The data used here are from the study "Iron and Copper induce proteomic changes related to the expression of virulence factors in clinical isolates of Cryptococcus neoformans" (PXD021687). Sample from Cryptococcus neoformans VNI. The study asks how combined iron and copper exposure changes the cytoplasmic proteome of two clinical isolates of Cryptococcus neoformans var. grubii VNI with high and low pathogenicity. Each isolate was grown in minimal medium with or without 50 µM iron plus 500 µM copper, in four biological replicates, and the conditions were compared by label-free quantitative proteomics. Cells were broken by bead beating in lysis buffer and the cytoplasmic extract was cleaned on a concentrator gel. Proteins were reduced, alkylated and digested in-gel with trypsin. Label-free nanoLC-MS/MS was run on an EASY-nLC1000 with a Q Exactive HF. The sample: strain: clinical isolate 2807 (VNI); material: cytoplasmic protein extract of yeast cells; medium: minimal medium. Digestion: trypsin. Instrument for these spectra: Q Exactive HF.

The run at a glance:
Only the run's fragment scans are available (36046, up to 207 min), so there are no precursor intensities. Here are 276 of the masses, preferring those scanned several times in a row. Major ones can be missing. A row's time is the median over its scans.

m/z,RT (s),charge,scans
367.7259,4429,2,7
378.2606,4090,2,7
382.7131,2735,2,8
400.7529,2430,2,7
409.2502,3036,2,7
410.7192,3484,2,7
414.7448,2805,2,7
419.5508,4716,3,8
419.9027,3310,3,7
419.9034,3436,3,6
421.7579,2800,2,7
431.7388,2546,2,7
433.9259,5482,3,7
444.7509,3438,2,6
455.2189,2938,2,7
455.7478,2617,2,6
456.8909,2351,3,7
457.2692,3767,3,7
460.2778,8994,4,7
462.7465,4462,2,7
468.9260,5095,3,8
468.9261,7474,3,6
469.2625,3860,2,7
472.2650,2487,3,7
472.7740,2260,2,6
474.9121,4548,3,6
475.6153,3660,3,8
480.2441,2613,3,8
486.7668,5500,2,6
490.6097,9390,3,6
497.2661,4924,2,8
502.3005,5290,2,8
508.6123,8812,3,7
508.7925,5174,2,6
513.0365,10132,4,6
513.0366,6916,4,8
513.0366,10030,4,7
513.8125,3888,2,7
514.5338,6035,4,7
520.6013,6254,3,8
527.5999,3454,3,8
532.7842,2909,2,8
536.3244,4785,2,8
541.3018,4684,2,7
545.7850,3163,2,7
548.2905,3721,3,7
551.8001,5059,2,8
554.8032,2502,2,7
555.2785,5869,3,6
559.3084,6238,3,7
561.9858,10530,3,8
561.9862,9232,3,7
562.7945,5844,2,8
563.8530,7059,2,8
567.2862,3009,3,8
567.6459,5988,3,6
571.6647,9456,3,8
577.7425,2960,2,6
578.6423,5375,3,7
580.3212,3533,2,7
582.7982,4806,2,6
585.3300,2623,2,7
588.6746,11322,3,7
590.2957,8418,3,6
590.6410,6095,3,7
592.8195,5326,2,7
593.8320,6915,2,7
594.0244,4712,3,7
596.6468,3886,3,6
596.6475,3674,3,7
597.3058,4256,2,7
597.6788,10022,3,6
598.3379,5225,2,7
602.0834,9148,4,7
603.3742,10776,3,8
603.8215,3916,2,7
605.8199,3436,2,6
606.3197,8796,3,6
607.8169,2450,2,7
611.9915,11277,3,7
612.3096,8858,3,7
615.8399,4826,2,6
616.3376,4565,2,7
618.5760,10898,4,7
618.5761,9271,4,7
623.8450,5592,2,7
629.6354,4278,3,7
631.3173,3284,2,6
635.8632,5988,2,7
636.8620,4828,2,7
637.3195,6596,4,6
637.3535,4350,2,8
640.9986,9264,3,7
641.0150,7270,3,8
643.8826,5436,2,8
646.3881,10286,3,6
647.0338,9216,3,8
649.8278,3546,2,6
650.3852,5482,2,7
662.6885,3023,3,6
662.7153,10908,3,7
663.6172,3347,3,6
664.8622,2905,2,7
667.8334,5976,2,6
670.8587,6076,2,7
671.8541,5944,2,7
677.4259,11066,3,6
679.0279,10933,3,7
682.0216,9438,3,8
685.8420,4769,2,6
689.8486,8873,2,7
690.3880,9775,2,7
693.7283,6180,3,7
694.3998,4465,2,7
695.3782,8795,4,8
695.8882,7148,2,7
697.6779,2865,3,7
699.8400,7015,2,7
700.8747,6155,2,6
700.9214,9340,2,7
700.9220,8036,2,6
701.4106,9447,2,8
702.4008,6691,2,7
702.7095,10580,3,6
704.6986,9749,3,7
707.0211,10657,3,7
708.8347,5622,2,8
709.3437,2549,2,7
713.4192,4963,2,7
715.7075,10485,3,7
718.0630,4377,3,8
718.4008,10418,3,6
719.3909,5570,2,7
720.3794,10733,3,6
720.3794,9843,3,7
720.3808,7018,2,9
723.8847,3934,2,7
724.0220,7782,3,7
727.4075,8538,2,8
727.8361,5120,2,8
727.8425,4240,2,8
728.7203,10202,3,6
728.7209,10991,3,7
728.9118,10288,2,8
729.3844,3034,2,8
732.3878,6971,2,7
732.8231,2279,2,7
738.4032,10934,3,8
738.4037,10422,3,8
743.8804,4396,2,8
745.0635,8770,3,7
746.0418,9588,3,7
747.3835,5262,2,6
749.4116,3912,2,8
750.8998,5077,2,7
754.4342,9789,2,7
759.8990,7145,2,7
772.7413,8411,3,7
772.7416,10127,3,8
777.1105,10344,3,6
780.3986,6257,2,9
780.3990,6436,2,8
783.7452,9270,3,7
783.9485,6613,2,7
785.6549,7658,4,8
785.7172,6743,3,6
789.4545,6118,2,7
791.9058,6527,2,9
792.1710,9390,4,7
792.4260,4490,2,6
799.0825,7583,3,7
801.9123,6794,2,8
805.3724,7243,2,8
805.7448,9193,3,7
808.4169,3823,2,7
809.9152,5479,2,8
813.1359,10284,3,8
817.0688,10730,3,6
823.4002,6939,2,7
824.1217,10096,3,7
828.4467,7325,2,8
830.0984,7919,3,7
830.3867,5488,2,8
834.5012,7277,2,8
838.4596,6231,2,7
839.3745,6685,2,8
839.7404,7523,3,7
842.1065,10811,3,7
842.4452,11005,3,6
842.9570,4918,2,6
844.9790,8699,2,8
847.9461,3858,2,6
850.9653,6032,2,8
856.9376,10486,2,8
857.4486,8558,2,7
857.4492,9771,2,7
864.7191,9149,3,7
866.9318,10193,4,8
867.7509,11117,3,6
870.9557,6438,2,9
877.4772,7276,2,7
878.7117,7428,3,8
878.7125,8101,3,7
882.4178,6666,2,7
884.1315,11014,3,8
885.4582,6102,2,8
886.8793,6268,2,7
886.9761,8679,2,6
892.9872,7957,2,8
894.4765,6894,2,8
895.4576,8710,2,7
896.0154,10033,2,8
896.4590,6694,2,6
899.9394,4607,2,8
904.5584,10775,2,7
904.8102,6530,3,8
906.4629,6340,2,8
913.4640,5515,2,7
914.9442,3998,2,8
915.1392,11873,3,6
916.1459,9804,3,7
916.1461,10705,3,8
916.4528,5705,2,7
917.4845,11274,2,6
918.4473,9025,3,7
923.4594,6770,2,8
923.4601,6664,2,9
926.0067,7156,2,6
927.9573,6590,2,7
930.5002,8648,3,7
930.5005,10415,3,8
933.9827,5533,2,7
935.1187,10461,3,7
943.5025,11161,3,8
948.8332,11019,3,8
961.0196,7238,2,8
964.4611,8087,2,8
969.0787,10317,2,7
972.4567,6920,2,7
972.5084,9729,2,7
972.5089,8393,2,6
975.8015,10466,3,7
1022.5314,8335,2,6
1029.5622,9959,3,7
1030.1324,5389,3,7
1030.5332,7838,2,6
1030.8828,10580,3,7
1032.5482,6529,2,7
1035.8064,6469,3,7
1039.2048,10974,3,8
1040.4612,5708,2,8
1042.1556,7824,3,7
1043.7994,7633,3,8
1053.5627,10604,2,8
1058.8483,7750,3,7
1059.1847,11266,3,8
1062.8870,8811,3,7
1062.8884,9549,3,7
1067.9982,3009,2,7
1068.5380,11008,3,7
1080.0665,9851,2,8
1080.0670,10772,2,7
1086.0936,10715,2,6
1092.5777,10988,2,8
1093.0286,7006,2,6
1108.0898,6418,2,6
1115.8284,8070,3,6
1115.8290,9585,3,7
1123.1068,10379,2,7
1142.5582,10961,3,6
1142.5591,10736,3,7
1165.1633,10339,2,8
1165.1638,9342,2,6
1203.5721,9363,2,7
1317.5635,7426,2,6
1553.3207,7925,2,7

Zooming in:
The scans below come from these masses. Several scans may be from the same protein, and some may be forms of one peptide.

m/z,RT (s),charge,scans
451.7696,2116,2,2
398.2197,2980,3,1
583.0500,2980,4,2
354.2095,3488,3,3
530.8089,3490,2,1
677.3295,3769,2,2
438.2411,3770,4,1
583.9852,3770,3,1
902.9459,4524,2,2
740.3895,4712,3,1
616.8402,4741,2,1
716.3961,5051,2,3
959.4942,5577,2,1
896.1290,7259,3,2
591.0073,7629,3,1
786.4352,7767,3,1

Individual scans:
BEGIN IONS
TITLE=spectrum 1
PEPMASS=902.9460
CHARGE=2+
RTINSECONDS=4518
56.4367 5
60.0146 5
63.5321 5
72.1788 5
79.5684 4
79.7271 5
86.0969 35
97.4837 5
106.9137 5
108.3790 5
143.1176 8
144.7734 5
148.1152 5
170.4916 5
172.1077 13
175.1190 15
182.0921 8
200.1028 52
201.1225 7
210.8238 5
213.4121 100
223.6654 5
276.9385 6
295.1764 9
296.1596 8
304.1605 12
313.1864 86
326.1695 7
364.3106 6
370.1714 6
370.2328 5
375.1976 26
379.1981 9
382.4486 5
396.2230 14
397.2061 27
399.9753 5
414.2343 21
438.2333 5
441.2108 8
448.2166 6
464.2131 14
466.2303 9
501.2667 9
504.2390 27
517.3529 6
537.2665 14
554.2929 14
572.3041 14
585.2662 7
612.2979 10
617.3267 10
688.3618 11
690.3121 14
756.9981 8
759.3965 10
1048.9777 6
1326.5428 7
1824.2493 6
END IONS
Interpreted peaks: {"imm(L/I)": 86.0969, "a2+": 172.1077, "y1+": 175.1190, "b2-H2O+": 182.0921, "b2+": 200.1028, "b3-H2O+": 295.1764, "b3-NH3+": 296.1596, "y2+": 304.1605, "b3+": 313.1864, "y3+": 375.1976, "b4-H2O+": 396.2230, "b4-NH3+": 397.2061, "b4+": 414.2343, "b5+": 501.2667, "y4+": 504.2390, "b6-H2O+": 554.2929, "b6+": 572.3041, "b7-NH3+": 612.2979, "y5+": 617.3267, "y6+": 688.3618, "y7+": 759.3965}
ID: QAITSAGSGC[Carbamidomethyl]IAALEAER
ID confidence: firm
From: Thioredoxin reductase (CNAG_05847, J9VRX9)

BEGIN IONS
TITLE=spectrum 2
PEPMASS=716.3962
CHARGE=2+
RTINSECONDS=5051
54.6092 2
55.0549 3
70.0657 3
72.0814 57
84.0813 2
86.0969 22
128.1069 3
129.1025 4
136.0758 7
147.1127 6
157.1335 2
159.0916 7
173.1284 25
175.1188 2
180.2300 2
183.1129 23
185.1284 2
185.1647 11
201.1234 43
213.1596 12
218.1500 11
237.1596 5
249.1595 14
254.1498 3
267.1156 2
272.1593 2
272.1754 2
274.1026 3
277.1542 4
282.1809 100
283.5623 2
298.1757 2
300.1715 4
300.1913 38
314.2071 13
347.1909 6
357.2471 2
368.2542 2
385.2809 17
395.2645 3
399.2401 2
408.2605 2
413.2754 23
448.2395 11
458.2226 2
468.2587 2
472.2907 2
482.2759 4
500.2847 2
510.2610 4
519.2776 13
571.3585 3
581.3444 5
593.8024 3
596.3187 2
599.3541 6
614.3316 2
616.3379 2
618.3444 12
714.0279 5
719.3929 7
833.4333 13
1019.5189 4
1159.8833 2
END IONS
Interpreted peaks: {"imm(V)": 72.0814, "imm(K-NH3)": 84.0813, "imm(L/I)": 86.0969, "y1-H2O+": 129.1025, "y1+": 147.1127, "imm(W)": 159.0916, "a2+": 173.1284, "b2-H2O+": 183.1129, "internal VL-CO": 185.1647, "b2+": 201.1234, "internal VL": 213.1596, "y2+": 218.1500, "internal TVA-H2O": 254.1498, "internal TVA": 272.1593, "internal LW-CO": 272.1754, "b3-H2O+": 282.1809, "internal LW": 300.1715, "b3+": 300.1913, "internal TVL": 314.2071, "y3+": 347.1909, "a4+": 385.2809, "b4-H2O+": 395.2645, "internal VLW": 399.2401, "b4+": 413.2754, "y4+": 448.2395, "internal TVLW": 500.2847, "y9++": 510.2610, "y5+": 519.2776, "a5+": 571.3585, "b5-H2O+": 581.3444, "b5+": 599.3541, "y11++": 616.3379, "y6+": 618.3444, "y7+": 719.3929, "y8+": 833.4333, "y9+": 1019.5189}
ID: VTVLWNTVATEAK
ID confidence: firm
From: Thioredoxin reductase (CNAG_05847, J9VRX9)

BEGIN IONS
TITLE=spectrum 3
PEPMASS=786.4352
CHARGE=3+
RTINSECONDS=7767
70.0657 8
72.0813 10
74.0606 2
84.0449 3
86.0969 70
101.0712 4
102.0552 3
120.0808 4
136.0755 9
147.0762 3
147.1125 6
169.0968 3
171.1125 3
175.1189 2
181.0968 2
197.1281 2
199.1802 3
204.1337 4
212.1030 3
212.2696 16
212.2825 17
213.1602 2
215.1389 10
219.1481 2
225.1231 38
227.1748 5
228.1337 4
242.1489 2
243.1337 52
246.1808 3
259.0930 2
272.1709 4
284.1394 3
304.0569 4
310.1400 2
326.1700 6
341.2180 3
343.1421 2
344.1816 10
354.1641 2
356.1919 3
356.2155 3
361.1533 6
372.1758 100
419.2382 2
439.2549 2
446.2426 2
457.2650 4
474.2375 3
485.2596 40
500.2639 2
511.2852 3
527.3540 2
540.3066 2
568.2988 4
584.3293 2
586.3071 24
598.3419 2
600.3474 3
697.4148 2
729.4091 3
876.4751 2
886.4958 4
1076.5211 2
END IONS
Interpreted peaks: {"imm(P)": 70.0657, "imm(V)": 72.0813, "y1++": 74.0606, "imm(E-H2O)": 84.0449, "imm(L/I)": 86.0969, "imm(Q)": 101.0712, "a1+": 102.0552, "imm(F)": 120.0808, "y1+": 147.1125, "internal PA": 169.0968, "internal LG": 171.1125, "a2+": 215.1389, "b2-H2O+": 225.1231, "internal QL": 242.1489, "b2+": 243.1337, "y2+": 246.1808, "a3+": 344.1816, "b3-H2O+": 354.1641, "internal IEL": 356.2155, "b3+": 372.1758, "internal QLGF": 446.2426, "a4+": 457.2650, "b4+": 485.2596, "internal PATQL": 511.2852, "b5-H2O+": 568.2988, "b5+": 586.3071, "y16++": 886.4958}
ID: [Acetyl]-SIELTPATQLGFPRPFTNVVK
ID confidence: good
From: MSP domain-containing protein (CNAG_01961, J9VXL5)

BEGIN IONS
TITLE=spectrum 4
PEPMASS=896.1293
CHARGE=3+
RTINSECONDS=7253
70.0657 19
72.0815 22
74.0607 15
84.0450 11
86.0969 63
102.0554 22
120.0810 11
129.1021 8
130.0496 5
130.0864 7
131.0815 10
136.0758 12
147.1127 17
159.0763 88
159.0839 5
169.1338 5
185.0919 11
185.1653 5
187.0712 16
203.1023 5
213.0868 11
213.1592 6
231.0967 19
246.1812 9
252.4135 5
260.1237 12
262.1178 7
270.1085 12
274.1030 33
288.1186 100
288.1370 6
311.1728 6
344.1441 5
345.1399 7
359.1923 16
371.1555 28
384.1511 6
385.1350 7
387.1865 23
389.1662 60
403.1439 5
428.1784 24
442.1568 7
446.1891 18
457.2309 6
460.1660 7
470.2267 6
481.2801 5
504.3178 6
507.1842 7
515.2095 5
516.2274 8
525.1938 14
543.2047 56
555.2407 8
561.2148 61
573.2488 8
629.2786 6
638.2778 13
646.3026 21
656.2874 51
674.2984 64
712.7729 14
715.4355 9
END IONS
Interpreted peaks: {"imm(P)": 70.0657, "imm(V)": 72.0815, "y1++": 74.0607, "imm(E-H2O)": 84.0450, "imm(L/I)": 86.0969, "imm(E)": 102.0554, "imm(F)": 120.0810, "y1-H2O+": 129.1021, "y1-NH3+": 130.0864, "a2+": 131.0815, "imm(Y)": 136.0758, "y1+": 147.1127, "b2+": 159.0763, "internal LV-CO": 185.1653, "internal GE": 187.0712, "internal ET-CO": 203.1023, "internal ET-H2O": 213.0868, "internal LV": 213.1592, "internal ET": 231.0967, "y2+": 246.1812, "a3+": 260.1237, "b3-H2O+": 270.1085, "internal TGD": 274.1030, "b3+": 288.1186, "internal PVN": 311.1728, "internal GETG": 345.1399, "b4-H2O+": 371.1555, "internal TGDL": 387.1865, "b4+": 389.1662, "internal ETGD": 403.1439, "b5-H2O+": 428.1784, "b5+": 446.1891, "internal PVNGL": 481.2801, "b6-H2O+": 543.2047, "b6+": 561.2148, "a7+": 646.3026, "b7-H2O+": 656.2874, "b7+": 674.2984, "y7+": 715.4355}
ID: TGETGDLPVNGLFYAIGHEPATSLVK
ID confidence: good
From: Thioredoxin reductase (CNAG_05847, J9VRX9)

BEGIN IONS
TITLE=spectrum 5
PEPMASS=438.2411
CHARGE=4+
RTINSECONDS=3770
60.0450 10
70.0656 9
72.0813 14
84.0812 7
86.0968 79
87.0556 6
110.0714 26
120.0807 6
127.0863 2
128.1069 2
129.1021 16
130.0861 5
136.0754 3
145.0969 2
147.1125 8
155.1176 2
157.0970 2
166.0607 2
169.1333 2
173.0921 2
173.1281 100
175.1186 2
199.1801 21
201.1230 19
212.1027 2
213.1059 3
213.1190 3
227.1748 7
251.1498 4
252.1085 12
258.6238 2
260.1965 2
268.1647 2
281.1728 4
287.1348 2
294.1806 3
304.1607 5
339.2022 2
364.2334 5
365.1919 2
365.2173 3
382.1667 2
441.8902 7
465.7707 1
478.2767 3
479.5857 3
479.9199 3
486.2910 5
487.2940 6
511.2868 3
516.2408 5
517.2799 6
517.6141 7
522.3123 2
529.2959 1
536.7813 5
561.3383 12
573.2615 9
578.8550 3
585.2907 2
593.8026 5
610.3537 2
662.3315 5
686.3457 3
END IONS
Interpreted peaks: {"a1+": 60.0450, "imm(P)": 70.0656, "imm(V)": 72.0813, "imm(K-NH3)": 84.0812, "imm(L/I)": 86.0968, "imm(N)": 87.0556, "imm(H)": 110.0714, "imm(F)": 120.0807, "y1-H2O+": 129.1021, "y1-NH3+": 130.0861, "imm(Y)": 136.0754, "y1+": 147.1125, "a2+": 173.1281, "internal LL-CO": 199.1801, "b2+": 201.1230, "internal NP": 212.1027, "internal LL": 227.1748, "internal IH": 251.1498, "internal HN": 252.1085, "internal PVA": 268.1647, "y5++": 281.1728, "y2+": 294.1806, "internal LIH": 364.2334, "internal IHN": 365.1919, "y3+": 365.2173, "y11+++": 441.8902, "internal LIHN": 478.2767, "y12+++": 479.5857, "y12+++ M+1": 479.9199, "y13+++": 517.2799, "y13+++ M+1": 517.6141, "y9++": 536.7813, "y5+": 561.3383, "y10-NH3++": 585.2907, "y10++": 593.8026, "y11++": 662.3315}
ID: SLLIHNPNYHPVAFK
ID confidence: firm
From: MSP domain-containing protein (CNAG_01961, J9VXL5)

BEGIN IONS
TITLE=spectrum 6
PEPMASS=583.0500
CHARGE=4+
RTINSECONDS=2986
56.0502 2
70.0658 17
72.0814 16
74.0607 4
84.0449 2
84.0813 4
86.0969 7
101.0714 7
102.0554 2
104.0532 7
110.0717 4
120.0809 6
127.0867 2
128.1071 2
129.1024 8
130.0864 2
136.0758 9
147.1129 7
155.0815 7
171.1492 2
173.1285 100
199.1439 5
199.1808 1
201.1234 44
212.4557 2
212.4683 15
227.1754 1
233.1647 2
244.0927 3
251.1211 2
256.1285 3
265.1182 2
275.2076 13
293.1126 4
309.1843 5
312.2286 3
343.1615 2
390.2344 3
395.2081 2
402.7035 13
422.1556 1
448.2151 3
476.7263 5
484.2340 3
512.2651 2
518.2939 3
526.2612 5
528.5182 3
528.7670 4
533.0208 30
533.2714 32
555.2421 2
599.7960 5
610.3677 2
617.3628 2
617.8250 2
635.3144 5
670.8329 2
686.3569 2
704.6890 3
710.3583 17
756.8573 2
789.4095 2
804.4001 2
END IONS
Interpreted peaks: {"imm(P)": 70.0658, "imm(V)": 72.0814, "y1++": 74.0607, "imm(Q-NH3)": 84.0449, "imm(K-NH3)": 84.0813, "imm(Q)": 101.0714, "imm(H)": 110.0717, "imm(F)": 120.0809, "internal PG-CO": 127.0867, "y1-H2O+": 129.1024, "y1-NH3+": 130.0864, "y1+": 147.1129, "internal PG": 155.0815, "a2+": 173.1285, "b2+": 201.1234, "internal QD": 244.0927, "internal PGT": 256.1285, "y2+": 275.2076, "y5++": 309.1843, "internal DVQ": 343.1615, "y3+": 390.2344, "y7++": 395.2081, "y4+": 518.2939, "y21++++": 533.0208, "y21++++ M+1": 533.2714, "y5+": 617.3628, "y12++": 617.8250, "y13++": 686.3569, "y21+++": 710.3583, "y7+": 789.4095}
ID: TVPGTSQTSVHGVFAAGDVQDKK
ID confidence: good
From: Thioredoxin reductase (CNAG_05847, J9VRX9)

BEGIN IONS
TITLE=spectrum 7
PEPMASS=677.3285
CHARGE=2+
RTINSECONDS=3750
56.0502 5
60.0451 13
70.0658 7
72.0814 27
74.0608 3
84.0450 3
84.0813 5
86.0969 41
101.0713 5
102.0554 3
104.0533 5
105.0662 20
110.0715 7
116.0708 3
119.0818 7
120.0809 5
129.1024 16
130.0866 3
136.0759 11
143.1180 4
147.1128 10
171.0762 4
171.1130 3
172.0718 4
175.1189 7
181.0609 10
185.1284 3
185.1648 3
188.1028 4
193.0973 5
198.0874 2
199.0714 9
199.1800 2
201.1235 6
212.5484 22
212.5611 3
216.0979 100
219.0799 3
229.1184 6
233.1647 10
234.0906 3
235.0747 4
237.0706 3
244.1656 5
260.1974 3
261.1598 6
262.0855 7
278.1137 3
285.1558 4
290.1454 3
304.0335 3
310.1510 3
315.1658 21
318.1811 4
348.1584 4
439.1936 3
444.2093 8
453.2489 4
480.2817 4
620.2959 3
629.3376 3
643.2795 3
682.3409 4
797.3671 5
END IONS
Interpreted peaks: {"a1+": 60.0451, "imm(V)": 72.0814, "imm(E-H2O)": 84.0450, "imm(K-NH3)": 84.0813, "imm(L/I)": 86.0969, "imm(Q)": 101.0713, "imm(E)": 102.0554, "y1-H2O+": 129.1024, "y1-NH3+": 130.0866, "imm(Y)": 136.0759, "y1+": 147.1128, "a2+": 188.1028, "b2-H2O+": 198.0874, "b2-NH3+": 199.0714, "internal VE-CO": 201.1235, "b2+": 216.0979, "internal VE": 229.1184, "y2+": 260.1974, "b3+": 315.1658, "b4+": 444.2093, "y4+": 480.2817, "y6+": 682.3409, "y7+": 797.3671}
ID: SQVELDSDGYIK
ID confidence: firm
From: Thioredoxin reductase (CNAG_05847, J9VRX9)

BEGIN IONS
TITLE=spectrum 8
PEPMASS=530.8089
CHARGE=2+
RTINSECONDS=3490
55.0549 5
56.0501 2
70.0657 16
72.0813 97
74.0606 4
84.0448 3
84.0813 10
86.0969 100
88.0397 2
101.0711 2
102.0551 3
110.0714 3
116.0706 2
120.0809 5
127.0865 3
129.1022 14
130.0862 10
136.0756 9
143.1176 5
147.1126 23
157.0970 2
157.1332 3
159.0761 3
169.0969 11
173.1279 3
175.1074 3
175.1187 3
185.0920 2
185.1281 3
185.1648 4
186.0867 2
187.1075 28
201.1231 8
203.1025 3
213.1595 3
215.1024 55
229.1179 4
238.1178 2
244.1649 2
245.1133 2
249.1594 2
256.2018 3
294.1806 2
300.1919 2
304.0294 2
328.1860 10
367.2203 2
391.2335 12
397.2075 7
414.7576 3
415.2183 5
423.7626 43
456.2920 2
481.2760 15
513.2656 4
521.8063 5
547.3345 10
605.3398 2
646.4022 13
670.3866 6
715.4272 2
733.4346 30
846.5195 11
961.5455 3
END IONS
Interpreted peaks: {"imm(P)": 70.0657, "imm(V)": 72.0813, "imm(K-NH3)": 84.0813, "imm(L/I)": 86.0969, "imm(D)": 88.0397, "imm(F)": 120.0809, "y1-H2O+": 129.1022, "y1-NH3+": 130.0862, "y1+": 147.1126, "internal LS-CO": 173.1279, "a2+": 187.1075, "internal LS": 201.1231, "b2+": 215.1024, "internal DL": 229.1179, "y2+": 294.1806, "a3+": 300.1919, "b3+": 328.1860, "y6++": 367.2203, "y3+": 391.2335, "b4-H2O+": 397.2075, "y7-H2O++": 414.7576, "b4+": 415.2183, "y7++": 423.7626, "internal LSVR": 456.2920, "y8++": 481.2760, "p-H2O++": 521.8063, "y4+": 547.3345, "y5+": 646.4022, "b6+": 670.3866, "y6-H2O+": 715.4272, "y6+": 733.4346, "y7+": 846.5195, "y8+": 961.5455}
ID: VDLSVRPFK
ID confidence: firm
From: Thioredoxin reductase (CNAG_05847, J9VRX9)

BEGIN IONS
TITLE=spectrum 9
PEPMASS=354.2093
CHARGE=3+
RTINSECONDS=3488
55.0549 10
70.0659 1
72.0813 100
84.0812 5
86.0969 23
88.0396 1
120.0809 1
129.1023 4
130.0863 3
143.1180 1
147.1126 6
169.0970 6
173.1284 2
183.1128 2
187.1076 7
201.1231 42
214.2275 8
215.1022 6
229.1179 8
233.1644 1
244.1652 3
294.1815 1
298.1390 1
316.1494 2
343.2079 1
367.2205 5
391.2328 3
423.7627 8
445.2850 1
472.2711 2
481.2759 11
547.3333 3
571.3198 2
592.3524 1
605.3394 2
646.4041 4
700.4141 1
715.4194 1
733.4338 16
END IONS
The same neutral mass as scan 8, at another charge and at about the same time. Recurring here: scan 8's y2+, y3+, y4+, y5+, y6+, y6++, y7++ and y8++.
Interpreted peaks: {"imm(P)": 70.0659, "imm(V)": 72.0813, "imm(K-NH3)": 84.0812, "imm(L/I)": 86.0969, "imm(D)": 88.0396, "imm(F)": 120.0809, "y1-H2O+": 129.1023, "y1-NH3+": 130.0863, "y1+": 147.1126, "internal LS-CO": 173.1284, "internal LS-H2O": 183.1128, "a2+": 187.1076, "internal LS": 201.1231, "b2+": 215.1022, "internal DL": 229.1179, "y2+": 294.1815, "internal DLS-H2O": 298.1390, "internal DLS": 316.1494, "internal SVR": 343.2079, "y6++": 367.2205, "y3+": 391.2328, "y7++": 423.7627, "y8-H2O++": 472.2711, "y8++": 481.2759, "y4+": 547.3333, "y5+": 646.4041, "y6-H2O+": 715.4194, "y6+": 733.4338}
ID: VDLSVRPFK
ID confidence: firm
From: Thioredoxin reductase (CNAG_05847, J9VRX9)

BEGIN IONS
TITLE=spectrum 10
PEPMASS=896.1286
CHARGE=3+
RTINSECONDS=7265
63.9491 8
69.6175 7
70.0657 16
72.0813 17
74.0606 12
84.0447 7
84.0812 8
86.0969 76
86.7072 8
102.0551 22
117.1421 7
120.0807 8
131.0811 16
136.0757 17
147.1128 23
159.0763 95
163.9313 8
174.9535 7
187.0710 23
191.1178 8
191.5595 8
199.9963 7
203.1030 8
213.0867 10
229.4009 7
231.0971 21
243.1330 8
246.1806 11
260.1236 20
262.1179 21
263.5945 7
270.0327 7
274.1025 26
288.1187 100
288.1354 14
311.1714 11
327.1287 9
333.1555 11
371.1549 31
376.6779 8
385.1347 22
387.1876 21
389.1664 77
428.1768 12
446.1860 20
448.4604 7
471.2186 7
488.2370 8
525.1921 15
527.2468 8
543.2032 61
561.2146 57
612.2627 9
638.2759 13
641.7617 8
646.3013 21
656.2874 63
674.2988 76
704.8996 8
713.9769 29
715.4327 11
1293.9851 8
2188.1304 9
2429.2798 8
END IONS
Same precursor as scan 4 and at about the same time. Shared peaks include scan 4's b4+, b5+, b6+, b7+, y1+, y1++, y2+ and y7+.
Interpreted peaks: {"imm(P)": 70.0657, "imm(V)": 72.0813, "y1++": 74.0606, "imm(E-H2O)": 84.0447, "imm(K-NH3)": 84.0812, "imm(L/I)": 86.0969, "imm(E)": 102.0551, "imm(F)": 120.0807, "a2+": 131.0811, "imm(Y)": 136.0757, "y1+": 147.1128, "b2+": 159.0763, "internal GE": 187.0710, "internal ET-CO": 203.1030, "internal ET-H2O": 213.0867, "internal ET": 231.0971, "y2+": 246.1806, "a3+": 260.1236, "internal TGD": 274.1025, "b3+": 288.1187, "internal PVN": 311.1714, "b4-H2O+": 371.1549, "internal TGDL": 387.1876, "b4+": 389.1664, "b5-H2O+": 428.1768, "b5+": 446.1860, "b6-H2O+": 543.2032, "b6+": 561.2146, "a7+": 646.3013, "b7-H2O+": 656.2874, "b7+": 674.2988, "y7+": 715.4327}
ID: TGETGDLPVNGLFYAIGHEPATSLVK
ID confidence: good
From: Thioredoxin reductase (CNAG_05847, J9VRX9)

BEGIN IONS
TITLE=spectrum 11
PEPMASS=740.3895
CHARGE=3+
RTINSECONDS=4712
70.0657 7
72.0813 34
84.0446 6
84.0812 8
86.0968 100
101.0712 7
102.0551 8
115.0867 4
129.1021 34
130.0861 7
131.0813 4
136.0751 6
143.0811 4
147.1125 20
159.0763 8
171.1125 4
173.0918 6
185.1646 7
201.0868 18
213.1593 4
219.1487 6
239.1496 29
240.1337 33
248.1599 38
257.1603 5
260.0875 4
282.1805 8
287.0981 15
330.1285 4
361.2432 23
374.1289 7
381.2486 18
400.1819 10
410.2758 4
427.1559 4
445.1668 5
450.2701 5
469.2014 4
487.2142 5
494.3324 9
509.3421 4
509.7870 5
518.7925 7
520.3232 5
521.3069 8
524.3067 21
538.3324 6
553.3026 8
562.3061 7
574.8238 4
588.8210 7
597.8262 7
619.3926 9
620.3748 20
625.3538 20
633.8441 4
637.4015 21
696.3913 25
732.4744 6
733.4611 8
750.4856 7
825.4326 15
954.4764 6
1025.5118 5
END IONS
Interpreted peaks: {"imm(P)": 70.0657, "imm(V)": 72.0813, "imm(E-H2O)": 84.0446, "imm(K-NH3)": 84.0812, "imm(L/I)": 86.0968, "a1+": 101.0712, "imm(E)": 102.0551, "internal AA-CO": 115.0867, "y1-H2O+": 129.1021, "y1-NH3+": 130.0861, "internal SA-CO": 131.0813, "imm(Y)": 136.0751, "internal AA": 143.0811, "y1+": 147.1125, "internal SA": 159.0763, "internal AV": 171.1125, "internal AT": 173.0918, "internal VI-CO": 185.1646, "internal AE": 201.0868, "internal VI": 213.1593, "b2-H2O+": 239.1496, "b2-NH3+": 240.1337, "y2+": 248.1599, "b2+": 257.1603, "internal GDS": 260.0875, "internal PLA": 282.1805, "internal GGGD": 287.0981, "internal AEE": 330.1285, "y3+": 361.2432, "internal PLAV": 381.2486, "internal KPLA": 410.2758, "b4-NH3+": 450.2701, "internal PLAVI": 494.3324, "b11-H2O++": 509.7870, "b11++": 518.7925, "b5-H2O+": 520.3232, "b5-NH3+": 521.3069, "y4+": 524.3067, "b5+": 538.3324, "b12-H2O++": 553.3026, "b12++": 562.3061, "b13-H2O++": 588.8210, "b13++": 597.8262, "b6-H2O+": 619.3926, "b6-NH3+": 620.3748, "y5+": 625.3538, "b6+": 637.4015, "y6+": 696.3913, "b7-H2O+": 732.4744, "b7-NH3+": 733.4611, "b7+": 750.4856, "y7+": 825.4326, "y8+": 954.4764, "y9+": 1025.5118}
ID: QKPLAVIGGGDSAAEEATYLTK
ID confidence: firm
From: Thioredoxin reductase (CNAG_05847, J9VRX9)

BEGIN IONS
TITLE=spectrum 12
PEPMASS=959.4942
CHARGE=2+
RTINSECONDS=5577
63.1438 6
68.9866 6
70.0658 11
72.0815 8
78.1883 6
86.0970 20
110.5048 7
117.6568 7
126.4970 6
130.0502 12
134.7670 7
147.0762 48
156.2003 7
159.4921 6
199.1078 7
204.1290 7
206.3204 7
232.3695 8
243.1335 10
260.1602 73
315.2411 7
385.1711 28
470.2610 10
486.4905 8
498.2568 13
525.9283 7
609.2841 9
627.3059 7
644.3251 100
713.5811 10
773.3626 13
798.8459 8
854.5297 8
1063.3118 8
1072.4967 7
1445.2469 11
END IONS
Interpreted peaks: no assignments
ID: no confident match

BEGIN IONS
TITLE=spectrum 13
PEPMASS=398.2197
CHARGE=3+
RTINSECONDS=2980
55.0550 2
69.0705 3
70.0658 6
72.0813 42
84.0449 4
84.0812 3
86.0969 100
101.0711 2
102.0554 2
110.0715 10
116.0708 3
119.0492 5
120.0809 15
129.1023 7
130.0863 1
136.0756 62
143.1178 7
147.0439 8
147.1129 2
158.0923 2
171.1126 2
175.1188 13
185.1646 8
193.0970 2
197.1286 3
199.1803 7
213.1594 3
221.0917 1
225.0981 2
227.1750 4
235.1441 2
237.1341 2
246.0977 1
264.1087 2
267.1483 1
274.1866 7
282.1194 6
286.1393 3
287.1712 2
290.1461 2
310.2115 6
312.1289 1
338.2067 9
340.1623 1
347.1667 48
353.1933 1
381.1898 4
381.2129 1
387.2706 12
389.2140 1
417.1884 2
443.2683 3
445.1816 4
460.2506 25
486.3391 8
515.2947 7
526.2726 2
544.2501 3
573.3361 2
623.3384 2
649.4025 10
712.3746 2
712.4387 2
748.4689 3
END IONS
Interpreted peaks: {"imm(V)": 72.0813, "imm(L/I)": 86.0969, "imm(H)": 110.0715, "imm(Y)": 136.0756, "y1-NH3+": 158.0923, "y1+": 175.1188, "internal VL-CO": 185.1646, "a2+": 193.0970, "internal VL": 213.1594, "b2+": 221.0917, "internal SH": 225.0981, "internal HV": 237.1341, "internal GSH-H2O": 264.1087, "y2+": 274.1866, "internal GSH": 282.1194, "internal GSHV": 381.1898, "y3+": 387.2706, "a4+": 417.1884, "y7++": 443.2683, "b4+": 445.1816, "y4+": 486.3391, "y9++": 515.2947, "b5+": 544.2501, "y5+": 649.4025, "y6+": 748.4689}
ID: YGSHVYVLVR
ID confidence: firm
From: Thioredoxin reductase (CNAG_05847, J9VRX9)

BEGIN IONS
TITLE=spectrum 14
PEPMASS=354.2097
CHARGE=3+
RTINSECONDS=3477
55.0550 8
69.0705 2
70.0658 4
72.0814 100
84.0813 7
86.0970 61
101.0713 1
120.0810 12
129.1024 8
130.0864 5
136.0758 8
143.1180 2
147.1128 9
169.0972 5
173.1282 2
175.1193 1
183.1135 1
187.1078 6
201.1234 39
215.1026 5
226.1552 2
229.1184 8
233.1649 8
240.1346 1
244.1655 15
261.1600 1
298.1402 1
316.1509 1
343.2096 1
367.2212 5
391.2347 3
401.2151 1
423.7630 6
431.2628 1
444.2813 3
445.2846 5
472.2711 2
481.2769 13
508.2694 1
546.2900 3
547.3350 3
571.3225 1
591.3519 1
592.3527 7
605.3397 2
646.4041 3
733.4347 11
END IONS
The same precursor as scan 9 and at about the same time. Recurring here: that scan's y1+, y3+, y4+, y5+, y6+, y6++, y7++ and y8++.
Interpreted peaks: {"imm(P)": 70.0658, "imm(V)": 72.0814, "imm(K-NH3)": 84.0813, "imm(L/I)": 86.0970, "imm(F)": 120.0810, "y1-H2O+": 129.1024, "y1-NH3+": 130.0864, "y1+": 147.1128, "internal LS-CO": 173.1282, "internal LS-H2O": 183.1135, "a2+": 187.1078, "internal LS": 201.1234, "b2+": 215.1026, "internal DL": 229.1184, "internal DLS-H2O": 298.1402, "internal DLS": 316.1509, "internal SVR": 343.2096, "y6++": 367.2212, "y3+": 391.2347, "y7++": 423.7630, "y8-H2O++": 472.2711, "y8++": 481.2769, "y4+": 547.3350, "y5+": 646.4041, "y6+": 733.4347}
ID: VDLSVRPFK
ID confidence: good
Lower-ranked matches: VDLSVRFPK - speculative
From: Thioredoxin reductase (CNAG_05847, J9VRX9)

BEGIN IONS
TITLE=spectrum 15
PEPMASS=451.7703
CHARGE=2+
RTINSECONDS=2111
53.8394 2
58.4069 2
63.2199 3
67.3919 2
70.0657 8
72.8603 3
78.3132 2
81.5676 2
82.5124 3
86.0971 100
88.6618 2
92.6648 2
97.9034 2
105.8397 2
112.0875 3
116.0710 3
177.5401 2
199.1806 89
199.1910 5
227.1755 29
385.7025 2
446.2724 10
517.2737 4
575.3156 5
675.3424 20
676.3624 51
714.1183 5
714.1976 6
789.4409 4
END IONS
Interpreted peaks: {"imm(L/I)": 86.0971, "imm(R-NH3)": 112.0875, "a2+": 199.1806, "b2+": 227.1755, "y4+": 446.2724, "y5+": 575.3156, "y6+": 676.3624, "y7+": 789.4409}
ID: IITETVAR
ID confidence: firm
From: Thioredoxin reductase (CNAG_05847, J9VRX9)

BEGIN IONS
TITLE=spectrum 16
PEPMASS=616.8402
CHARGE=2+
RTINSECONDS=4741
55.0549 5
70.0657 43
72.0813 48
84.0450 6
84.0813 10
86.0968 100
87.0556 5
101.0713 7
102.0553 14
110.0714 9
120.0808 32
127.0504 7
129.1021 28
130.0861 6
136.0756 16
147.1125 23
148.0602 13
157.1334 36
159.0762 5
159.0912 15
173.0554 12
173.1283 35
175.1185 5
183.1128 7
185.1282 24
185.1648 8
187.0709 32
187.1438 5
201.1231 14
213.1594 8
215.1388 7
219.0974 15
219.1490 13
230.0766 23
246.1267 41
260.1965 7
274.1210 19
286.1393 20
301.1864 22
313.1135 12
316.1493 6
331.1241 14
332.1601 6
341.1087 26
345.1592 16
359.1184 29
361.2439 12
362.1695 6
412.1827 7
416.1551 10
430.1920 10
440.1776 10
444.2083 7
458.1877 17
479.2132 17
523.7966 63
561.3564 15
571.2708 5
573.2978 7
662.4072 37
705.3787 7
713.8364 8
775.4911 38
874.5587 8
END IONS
Interpreted peaks: {"imm(V)": 72.0813, "imm(E-H2O)": 84.0450, "imm(K-NH3)": 84.0813, "imm(L/I)": 86.0968, "imm(E)": 102.0553, "y1-H2O+": 129.1021, "y1-NH3+": 130.0861, "y1+": 147.1125, "b2+": 173.0554, "b3+": 230.0766, "y2+": 260.1965, "internal GEV": 286.1393, "a4+": 331.1241, "b4-H2O+": 341.1087, "b4+": 359.1184, "y3+": 361.2439, "a5+": 430.1920, "b5-H2O+": 440.1776, "b5+": 458.1877, "y5+": 561.3564, "b6+": 571.2708, "y6+": 662.4072, "y7+": 775.4911, "y8+": 874.5587}
ID: GDGEVLTSLTIK
ID confidence: firm
From: Thioredoxin reductase (CNAG_05847, J9VRX9)

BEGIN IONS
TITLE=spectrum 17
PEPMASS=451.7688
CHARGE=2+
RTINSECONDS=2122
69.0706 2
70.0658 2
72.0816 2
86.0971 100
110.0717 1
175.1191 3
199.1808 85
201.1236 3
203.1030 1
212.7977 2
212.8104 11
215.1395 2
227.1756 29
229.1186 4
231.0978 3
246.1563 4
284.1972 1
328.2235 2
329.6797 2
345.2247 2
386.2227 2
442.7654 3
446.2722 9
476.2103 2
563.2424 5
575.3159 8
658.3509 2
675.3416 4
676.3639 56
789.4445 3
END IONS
The same precursor as scan 15 and at about the same time. Shared peaks include that scan's b2+, y4+, y5+, y6+ and y7+.
Interpreted peaks: {"imm(V)": 72.0816, "imm(L/I)": 86.0971, "y1+": 175.1191, "a2+": 199.1808, "internal TV": 201.1236, "internal TE-CO": 203.1030, "internal IT": 215.1395, "b2+": 227.1756, "internal TE": 231.0978, "y2+": 246.1563, "b3+": 328.2235, "y6-H2O++": 329.6797, "y3+": 345.2247, "y7-H2O++": 386.2227, "p-H2O++": 442.7654, "y4+": 446.2722, "y5+": 575.3159, "y6-H2O+": 658.3509, "y6+": 676.3639, "y7+": 789.4445}
ID: IITETVAR
ID confidence: firm
From: Thioredoxin reductase (CNAG_05847, J9VRX9)

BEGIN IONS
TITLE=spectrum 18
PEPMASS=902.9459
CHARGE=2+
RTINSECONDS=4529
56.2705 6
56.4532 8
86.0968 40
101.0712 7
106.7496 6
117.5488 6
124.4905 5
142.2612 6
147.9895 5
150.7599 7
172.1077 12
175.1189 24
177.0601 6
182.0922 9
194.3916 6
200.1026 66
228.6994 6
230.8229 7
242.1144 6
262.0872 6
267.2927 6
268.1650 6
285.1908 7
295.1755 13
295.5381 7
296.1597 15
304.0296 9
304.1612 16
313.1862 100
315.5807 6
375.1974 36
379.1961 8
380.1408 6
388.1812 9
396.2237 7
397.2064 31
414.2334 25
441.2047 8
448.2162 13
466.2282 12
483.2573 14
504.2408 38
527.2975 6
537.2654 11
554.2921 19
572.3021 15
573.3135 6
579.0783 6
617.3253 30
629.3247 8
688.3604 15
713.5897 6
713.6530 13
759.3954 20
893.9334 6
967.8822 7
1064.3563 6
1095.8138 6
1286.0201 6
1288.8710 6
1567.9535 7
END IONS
Same precursor as scan 1 and at about the same time. Shared peaks include that scan's b6+, y1+, y2+, y3+, y4+, y5+, y6+ and y7+.
Interpreted peaks: {"imm(L/I)": 86.0968, "a1+": 101.0712, "a2+": 172.1077, "y1+": 175.1189, "b2-H2O+": 182.0922, "b2+": 200.1026, "a3+": 285.1908, "b3-H2O+": 295.1755, "b3-NH3+": 296.1597, "y2+": 304.1612, "b3+": 313.1862, "y3+": 375.1974, "b4-H2O+": 396.2237, "b4-NH3+": 397.2064, "b4+": 414.2334, "b5-H2O+": 483.2573, "y4+": 504.2408, "b6-H2O+": 554.2921, "b6+": 572.3021, "y5+": 617.3253, "b7+": 629.3247, "y6+": 688.3604, "y7+": 759.3954, "p-H2O++": 893.9334}
ID: QAITSAGSGC[Carbamidomethyl]IAALEAER
ID confidence: firm
From: Thioredoxin reductase (CNAG_05847, J9VRX9)

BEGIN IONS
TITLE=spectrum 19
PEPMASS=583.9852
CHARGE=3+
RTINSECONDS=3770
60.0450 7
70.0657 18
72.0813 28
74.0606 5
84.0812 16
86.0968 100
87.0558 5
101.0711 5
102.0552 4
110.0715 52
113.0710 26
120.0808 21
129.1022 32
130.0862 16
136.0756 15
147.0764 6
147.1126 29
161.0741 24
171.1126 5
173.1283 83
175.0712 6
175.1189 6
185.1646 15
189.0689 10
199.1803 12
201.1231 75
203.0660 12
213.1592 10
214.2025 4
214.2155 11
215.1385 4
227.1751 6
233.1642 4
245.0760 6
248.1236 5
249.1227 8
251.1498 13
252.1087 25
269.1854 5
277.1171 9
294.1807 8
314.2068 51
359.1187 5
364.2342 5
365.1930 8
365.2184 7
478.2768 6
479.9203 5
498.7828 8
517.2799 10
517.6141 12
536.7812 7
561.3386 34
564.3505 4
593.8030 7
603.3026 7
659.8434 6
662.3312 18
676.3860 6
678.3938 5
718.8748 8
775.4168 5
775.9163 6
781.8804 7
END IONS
The same neutral mass as scan 5, in a different charge state and at about the same time. The peaks in common include scan 5's y1+, y2+, y3+, y5+, y9++, y10++, y11++ and y13+++.
Interpreted peaks: {"a1+": 60.0450, "imm(P)": 70.0657, "imm(V)": 72.0813, "y1++": 74.0606, "imm(K-NH3)": 84.0812, "imm(L/I)": 86.0968, "imm(N)": 87.0558, "imm(H)": 110.0715, "imm(F)": 120.0808, "y1-H2O+": 129.1022, "y1-NH3+": 130.0862, "imm(Y)": 136.0756, "y1+": 147.1126, "internal VA": 171.1126, "a2+": 173.1283, "internal LL-CO": 199.1803, "b2+": 201.1231, "internal LL": 227.1751, "internal IH": 251.1498, "internal HN": 252.1087, "y2+": 294.1807, "b3+": 314.2068, "internal LIH": 364.2342, "internal IHN": 365.1930, "y3+": 365.2184, "internal LIHN": 478.2768, "y13+++": 517.2799, "y13+++ M+1": 517.6141, "y9++": 536.7812, "y5+": 561.3386, "b5+": 564.3505, "y10++": 593.8030, "y11++": 662.3312, "b6+": 678.3938, "y12++": 718.8748, "y13++": 775.4168, "y13++ M+1": 775.9163}
ID: SLLIHNPNYHPVAFK
ID confidence: firm
From: MSP domain-containing protein (CNAG_01961, J9VXL5)

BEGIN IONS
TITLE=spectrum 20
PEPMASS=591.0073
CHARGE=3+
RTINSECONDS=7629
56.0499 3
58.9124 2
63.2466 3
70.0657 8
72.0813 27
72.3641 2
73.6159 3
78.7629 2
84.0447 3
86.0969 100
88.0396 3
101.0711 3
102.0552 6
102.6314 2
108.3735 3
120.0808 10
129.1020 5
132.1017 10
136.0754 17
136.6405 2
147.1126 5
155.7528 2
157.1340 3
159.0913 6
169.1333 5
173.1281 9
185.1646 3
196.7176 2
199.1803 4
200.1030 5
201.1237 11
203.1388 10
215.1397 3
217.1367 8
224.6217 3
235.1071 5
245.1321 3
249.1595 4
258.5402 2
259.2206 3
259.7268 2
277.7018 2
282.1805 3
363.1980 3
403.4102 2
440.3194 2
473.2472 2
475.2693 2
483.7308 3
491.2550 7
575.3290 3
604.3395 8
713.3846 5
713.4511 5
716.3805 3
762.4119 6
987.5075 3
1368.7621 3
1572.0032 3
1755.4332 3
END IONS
Interpreted peaks: {"imm(Q-NH3)": 84.0447, "imm(L/I)": 86.0969, "imm(Q)": 101.0711, "b2+": 200.1030, "y3+": 363.1980, "y4-H2O+": 473.2472, "y4+": 491.2550, "y5+": 604.3395, "y7+": 762.4119}
ID: AQLQAITGIISALQTSR
ID confidence: good
From: Vacuolar protein sorting-associated protein 35 (CNAG_01837, J9VUV4)

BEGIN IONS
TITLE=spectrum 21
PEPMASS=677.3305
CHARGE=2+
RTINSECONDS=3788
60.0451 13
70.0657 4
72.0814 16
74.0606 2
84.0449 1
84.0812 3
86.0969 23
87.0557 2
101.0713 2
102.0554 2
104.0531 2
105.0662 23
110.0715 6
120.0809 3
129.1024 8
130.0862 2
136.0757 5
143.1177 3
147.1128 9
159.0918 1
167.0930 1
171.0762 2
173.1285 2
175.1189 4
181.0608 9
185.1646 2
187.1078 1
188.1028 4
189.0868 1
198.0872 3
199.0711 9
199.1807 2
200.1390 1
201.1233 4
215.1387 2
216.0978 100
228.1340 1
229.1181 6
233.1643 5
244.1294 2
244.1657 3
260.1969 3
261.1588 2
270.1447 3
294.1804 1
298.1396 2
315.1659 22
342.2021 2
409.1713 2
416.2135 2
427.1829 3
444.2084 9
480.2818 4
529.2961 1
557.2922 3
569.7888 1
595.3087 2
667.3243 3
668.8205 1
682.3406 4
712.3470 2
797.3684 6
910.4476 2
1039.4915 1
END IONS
The same precursor as scan 7. Shared peaks include that scan's b2+, b3+, b4+, y1+, y2+, y4+, y6+ and y7+.
Interpreted peaks: {"a1+": 60.0451, "imm(V)": 72.0814, "imm(E-H2O)": 84.0449, "imm(K-NH3)": 84.0812, "imm(L/I)": 86.0969, "imm(Q)": 101.0713, "imm(E)": 102.0554, "y1-H2O+": 129.1024, "y1-NH3+": 130.0862, "imm(Y)": 136.0757, "y1+": 147.1128, "a2+": 188.1028, "b2-H2O+": 198.0872, "b2-NH3+": 199.0711, "internal QV-CO": 200.1390, "internal VE-CO": 201.1233, "b2+": 216.0978, "internal QV": 228.1340, "internal VE": 229.1181, "y2+": 260.1969, "b3-NH3+": 298.1396, "b3+": 315.1659, "internal VEL": 342.2021, "a4+": 416.2135, "b4-NH3+": 427.1829, "b4+": 444.2084, "y4+": 480.2818, "a5+": 529.2961, "b5+": 557.2922, "y10++": 569.7888, "y5+": 595.3087, "p-NH3++": 668.8205, "y6+": 682.3406, "y7+": 797.3684, "y8+": 910.4476, "y9+": 1039.4915}
ID: SQVELDSDGYIK
ID confidence: firm
From: Thioredoxin reductase (CNAG_05847, J9VRX9)

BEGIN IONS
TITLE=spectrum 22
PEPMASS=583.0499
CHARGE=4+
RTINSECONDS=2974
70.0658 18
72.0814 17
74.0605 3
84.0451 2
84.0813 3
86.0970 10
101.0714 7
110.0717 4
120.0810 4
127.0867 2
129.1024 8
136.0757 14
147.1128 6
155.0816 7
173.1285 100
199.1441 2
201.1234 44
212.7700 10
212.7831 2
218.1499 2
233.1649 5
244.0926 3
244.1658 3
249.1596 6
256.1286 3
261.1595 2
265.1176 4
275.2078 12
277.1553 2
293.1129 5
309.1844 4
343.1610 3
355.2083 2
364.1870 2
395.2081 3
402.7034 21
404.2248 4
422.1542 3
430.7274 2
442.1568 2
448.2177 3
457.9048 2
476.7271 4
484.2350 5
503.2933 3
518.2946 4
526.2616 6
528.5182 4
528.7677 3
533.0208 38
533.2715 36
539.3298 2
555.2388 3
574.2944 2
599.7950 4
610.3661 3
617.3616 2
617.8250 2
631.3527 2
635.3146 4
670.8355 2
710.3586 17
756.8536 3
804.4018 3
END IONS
The same precursor as scan 6 and at about the same time. Shared peaks include that scan's y2+, y4+, y5+, y5++, y7++, y12++, y21+++ and y21++++.
Interpreted peaks: {"imm(P)": 70.0658, "imm(V)": 72.0814, "y1++": 74.0605, "imm(Q-NH3)": 84.0451, "imm(K-NH3)": 84.0813, "imm(Q)": 101.0714, "imm(H)": 110.0717, "imm(F)": 120.0810, "internal PG-CO": 127.0867, "y1-H2O+": 129.1024, "y1+": 147.1128, "internal PG": 155.0816, "a2+": 173.1285, "b2+": 201.1234, "internal QD": 244.0926, "internal PGT": 256.1286, "y2+": 275.2078, "y5++": 309.1844, "internal DVQ": 343.1610, "y7++": 395.2081, "y8++": 430.7274, "y13+++": 457.9048, "y4+": 518.2946, "y21++++": 533.0208, "y21++++ M+1": 533.2715, "y5+": 617.3616, "y12++": 617.8250, "y21+++": 710.3586}
ID: TVPGTSQTSVHGVFAAGDVQDKK
ID confidence: good
From: Thioredoxin reductase (CNAG_05847, J9VRX9)

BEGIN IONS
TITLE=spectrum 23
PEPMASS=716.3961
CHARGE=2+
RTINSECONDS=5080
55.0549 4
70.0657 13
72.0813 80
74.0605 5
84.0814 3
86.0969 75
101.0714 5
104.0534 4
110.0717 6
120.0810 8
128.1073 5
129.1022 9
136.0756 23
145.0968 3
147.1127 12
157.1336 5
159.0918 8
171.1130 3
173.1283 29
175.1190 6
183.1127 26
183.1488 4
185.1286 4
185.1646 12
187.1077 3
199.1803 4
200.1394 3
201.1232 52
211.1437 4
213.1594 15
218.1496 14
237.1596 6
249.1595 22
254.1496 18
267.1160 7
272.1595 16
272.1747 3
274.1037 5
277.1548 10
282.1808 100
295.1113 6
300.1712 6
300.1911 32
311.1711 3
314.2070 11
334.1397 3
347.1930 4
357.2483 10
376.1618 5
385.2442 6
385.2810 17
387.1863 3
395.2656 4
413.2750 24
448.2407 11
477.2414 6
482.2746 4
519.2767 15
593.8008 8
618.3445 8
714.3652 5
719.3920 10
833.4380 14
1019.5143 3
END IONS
The same precursor as scan 2 and at about the same time. The peaks in common include scan 2's y2+, y3+, y4+, y5+, y6+, y7+, y8+ and y9+.
Interpreted peaks: {"imm(V)": 72.0813, "imm(T)": 74.0605, "imm(K-NH3)": 84.0814, "imm(L/I)": 86.0969, "y1-H2O+": 129.1022, "y1+": 147.1127, "imm(W)": 159.0918, "internal VA": 171.1130, "a2+": 173.1283, "b2-H2O+": 183.1127, "internal VL-CO": 185.1646, "y2-H2O+": 200.1394, "b2+": 201.1232, "internal VL": 213.1594, "y2+": 218.1496, "internal TVA-H2O": 254.1496, "internal TVA": 272.1595, "internal LW-CO": 272.1747, "b3-H2O+": 282.1808, "internal LW": 300.1712, "b3+": 300.1911, "internal TVL": 314.2070, "y3+": 347.1930, "a4+": 385.2810, "b4-H2O+": 395.2656, "b4+": 413.2750, "y4+": 448.2407, "y5+": 519.2767, "y6+": 618.3445, "y7+": 719.3920, "y8+": 833.4380, "y9+": 1019.5143}
ID: VTVLWNTVATEAK
ID confidence: firm
From: Thioredoxin reductase (CNAG_05847, J9VRX9)

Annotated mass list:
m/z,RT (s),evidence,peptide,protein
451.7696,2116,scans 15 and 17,IITETVAR,Thioredoxin reductase (J9VRX9)
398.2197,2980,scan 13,YGSHVYVLVR,Thioredoxin reductase (J9VRX9)
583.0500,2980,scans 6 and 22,TVPGTSQTSVHGVFAAGDVQDKK,Thioredoxin reductase (J9VRX9)
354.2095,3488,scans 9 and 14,VDLSVRPFK,Thioredoxin reductase (J9VRX9)
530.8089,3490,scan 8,VDLSVRPFK,Thioredoxin reductase (J9VRX9)
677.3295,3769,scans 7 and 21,SQVELDSDGYIK,Thioredoxin reductase (J9VRX9)
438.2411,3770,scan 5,SLLIHNPNYHPVAFK,MSP domain-containing protein (J9VXL5)
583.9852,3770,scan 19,SLLIHNPNYHPVAFK,MSP domain-containing protein (J9VXL5)
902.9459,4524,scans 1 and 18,QAITSAGSGC[Carbamidomethyl]IAALEAER,Thioredoxin reductase (J9VRX9)
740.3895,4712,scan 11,QKPLAVIGGGDSAAEEATYLTK,Thioredoxin reductase (J9VRX9)
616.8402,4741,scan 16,GDGEVLTSLTIK,Thioredoxin reductase (J9VRX9)
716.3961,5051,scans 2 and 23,VTVLWNTVATEAK,Thioredoxin reductase (J9VRX9)
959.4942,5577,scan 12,unknown,-
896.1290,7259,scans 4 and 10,TGETGDLPVNGLFYAIGHEPATSLVK,Thioredoxin reductase (J9VRX9)
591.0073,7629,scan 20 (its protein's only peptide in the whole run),AQLQAITGIISALQTSR,Vacuolar protein sorting-associated protein 35 (J9VUV4) (rests on one peptide)
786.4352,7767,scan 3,[Acetyl]-SIELTPATQLGFPRPFTNVVK,MSP domain-containing protein (J9VXL5)

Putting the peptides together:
- Scans 1, 2, 4, 6, 7, 8, 9, 10, 11, 13, 14, 15, 16, 17, 18, 21, 22 and 23: 10 peptides of Thioredoxin reductase (CNAG_05847, J9VRX9). These scans cover residues 109-125, 182-213, 233-257, 261-321 and 324-341 of its 371 residues.
- Scans 3, 5 and 19: 2 peptides of MSP domain-containing protein (CNAG_01961, J9VXL5). These scans cover residues 2-22 and 24-38 of its 294 residues.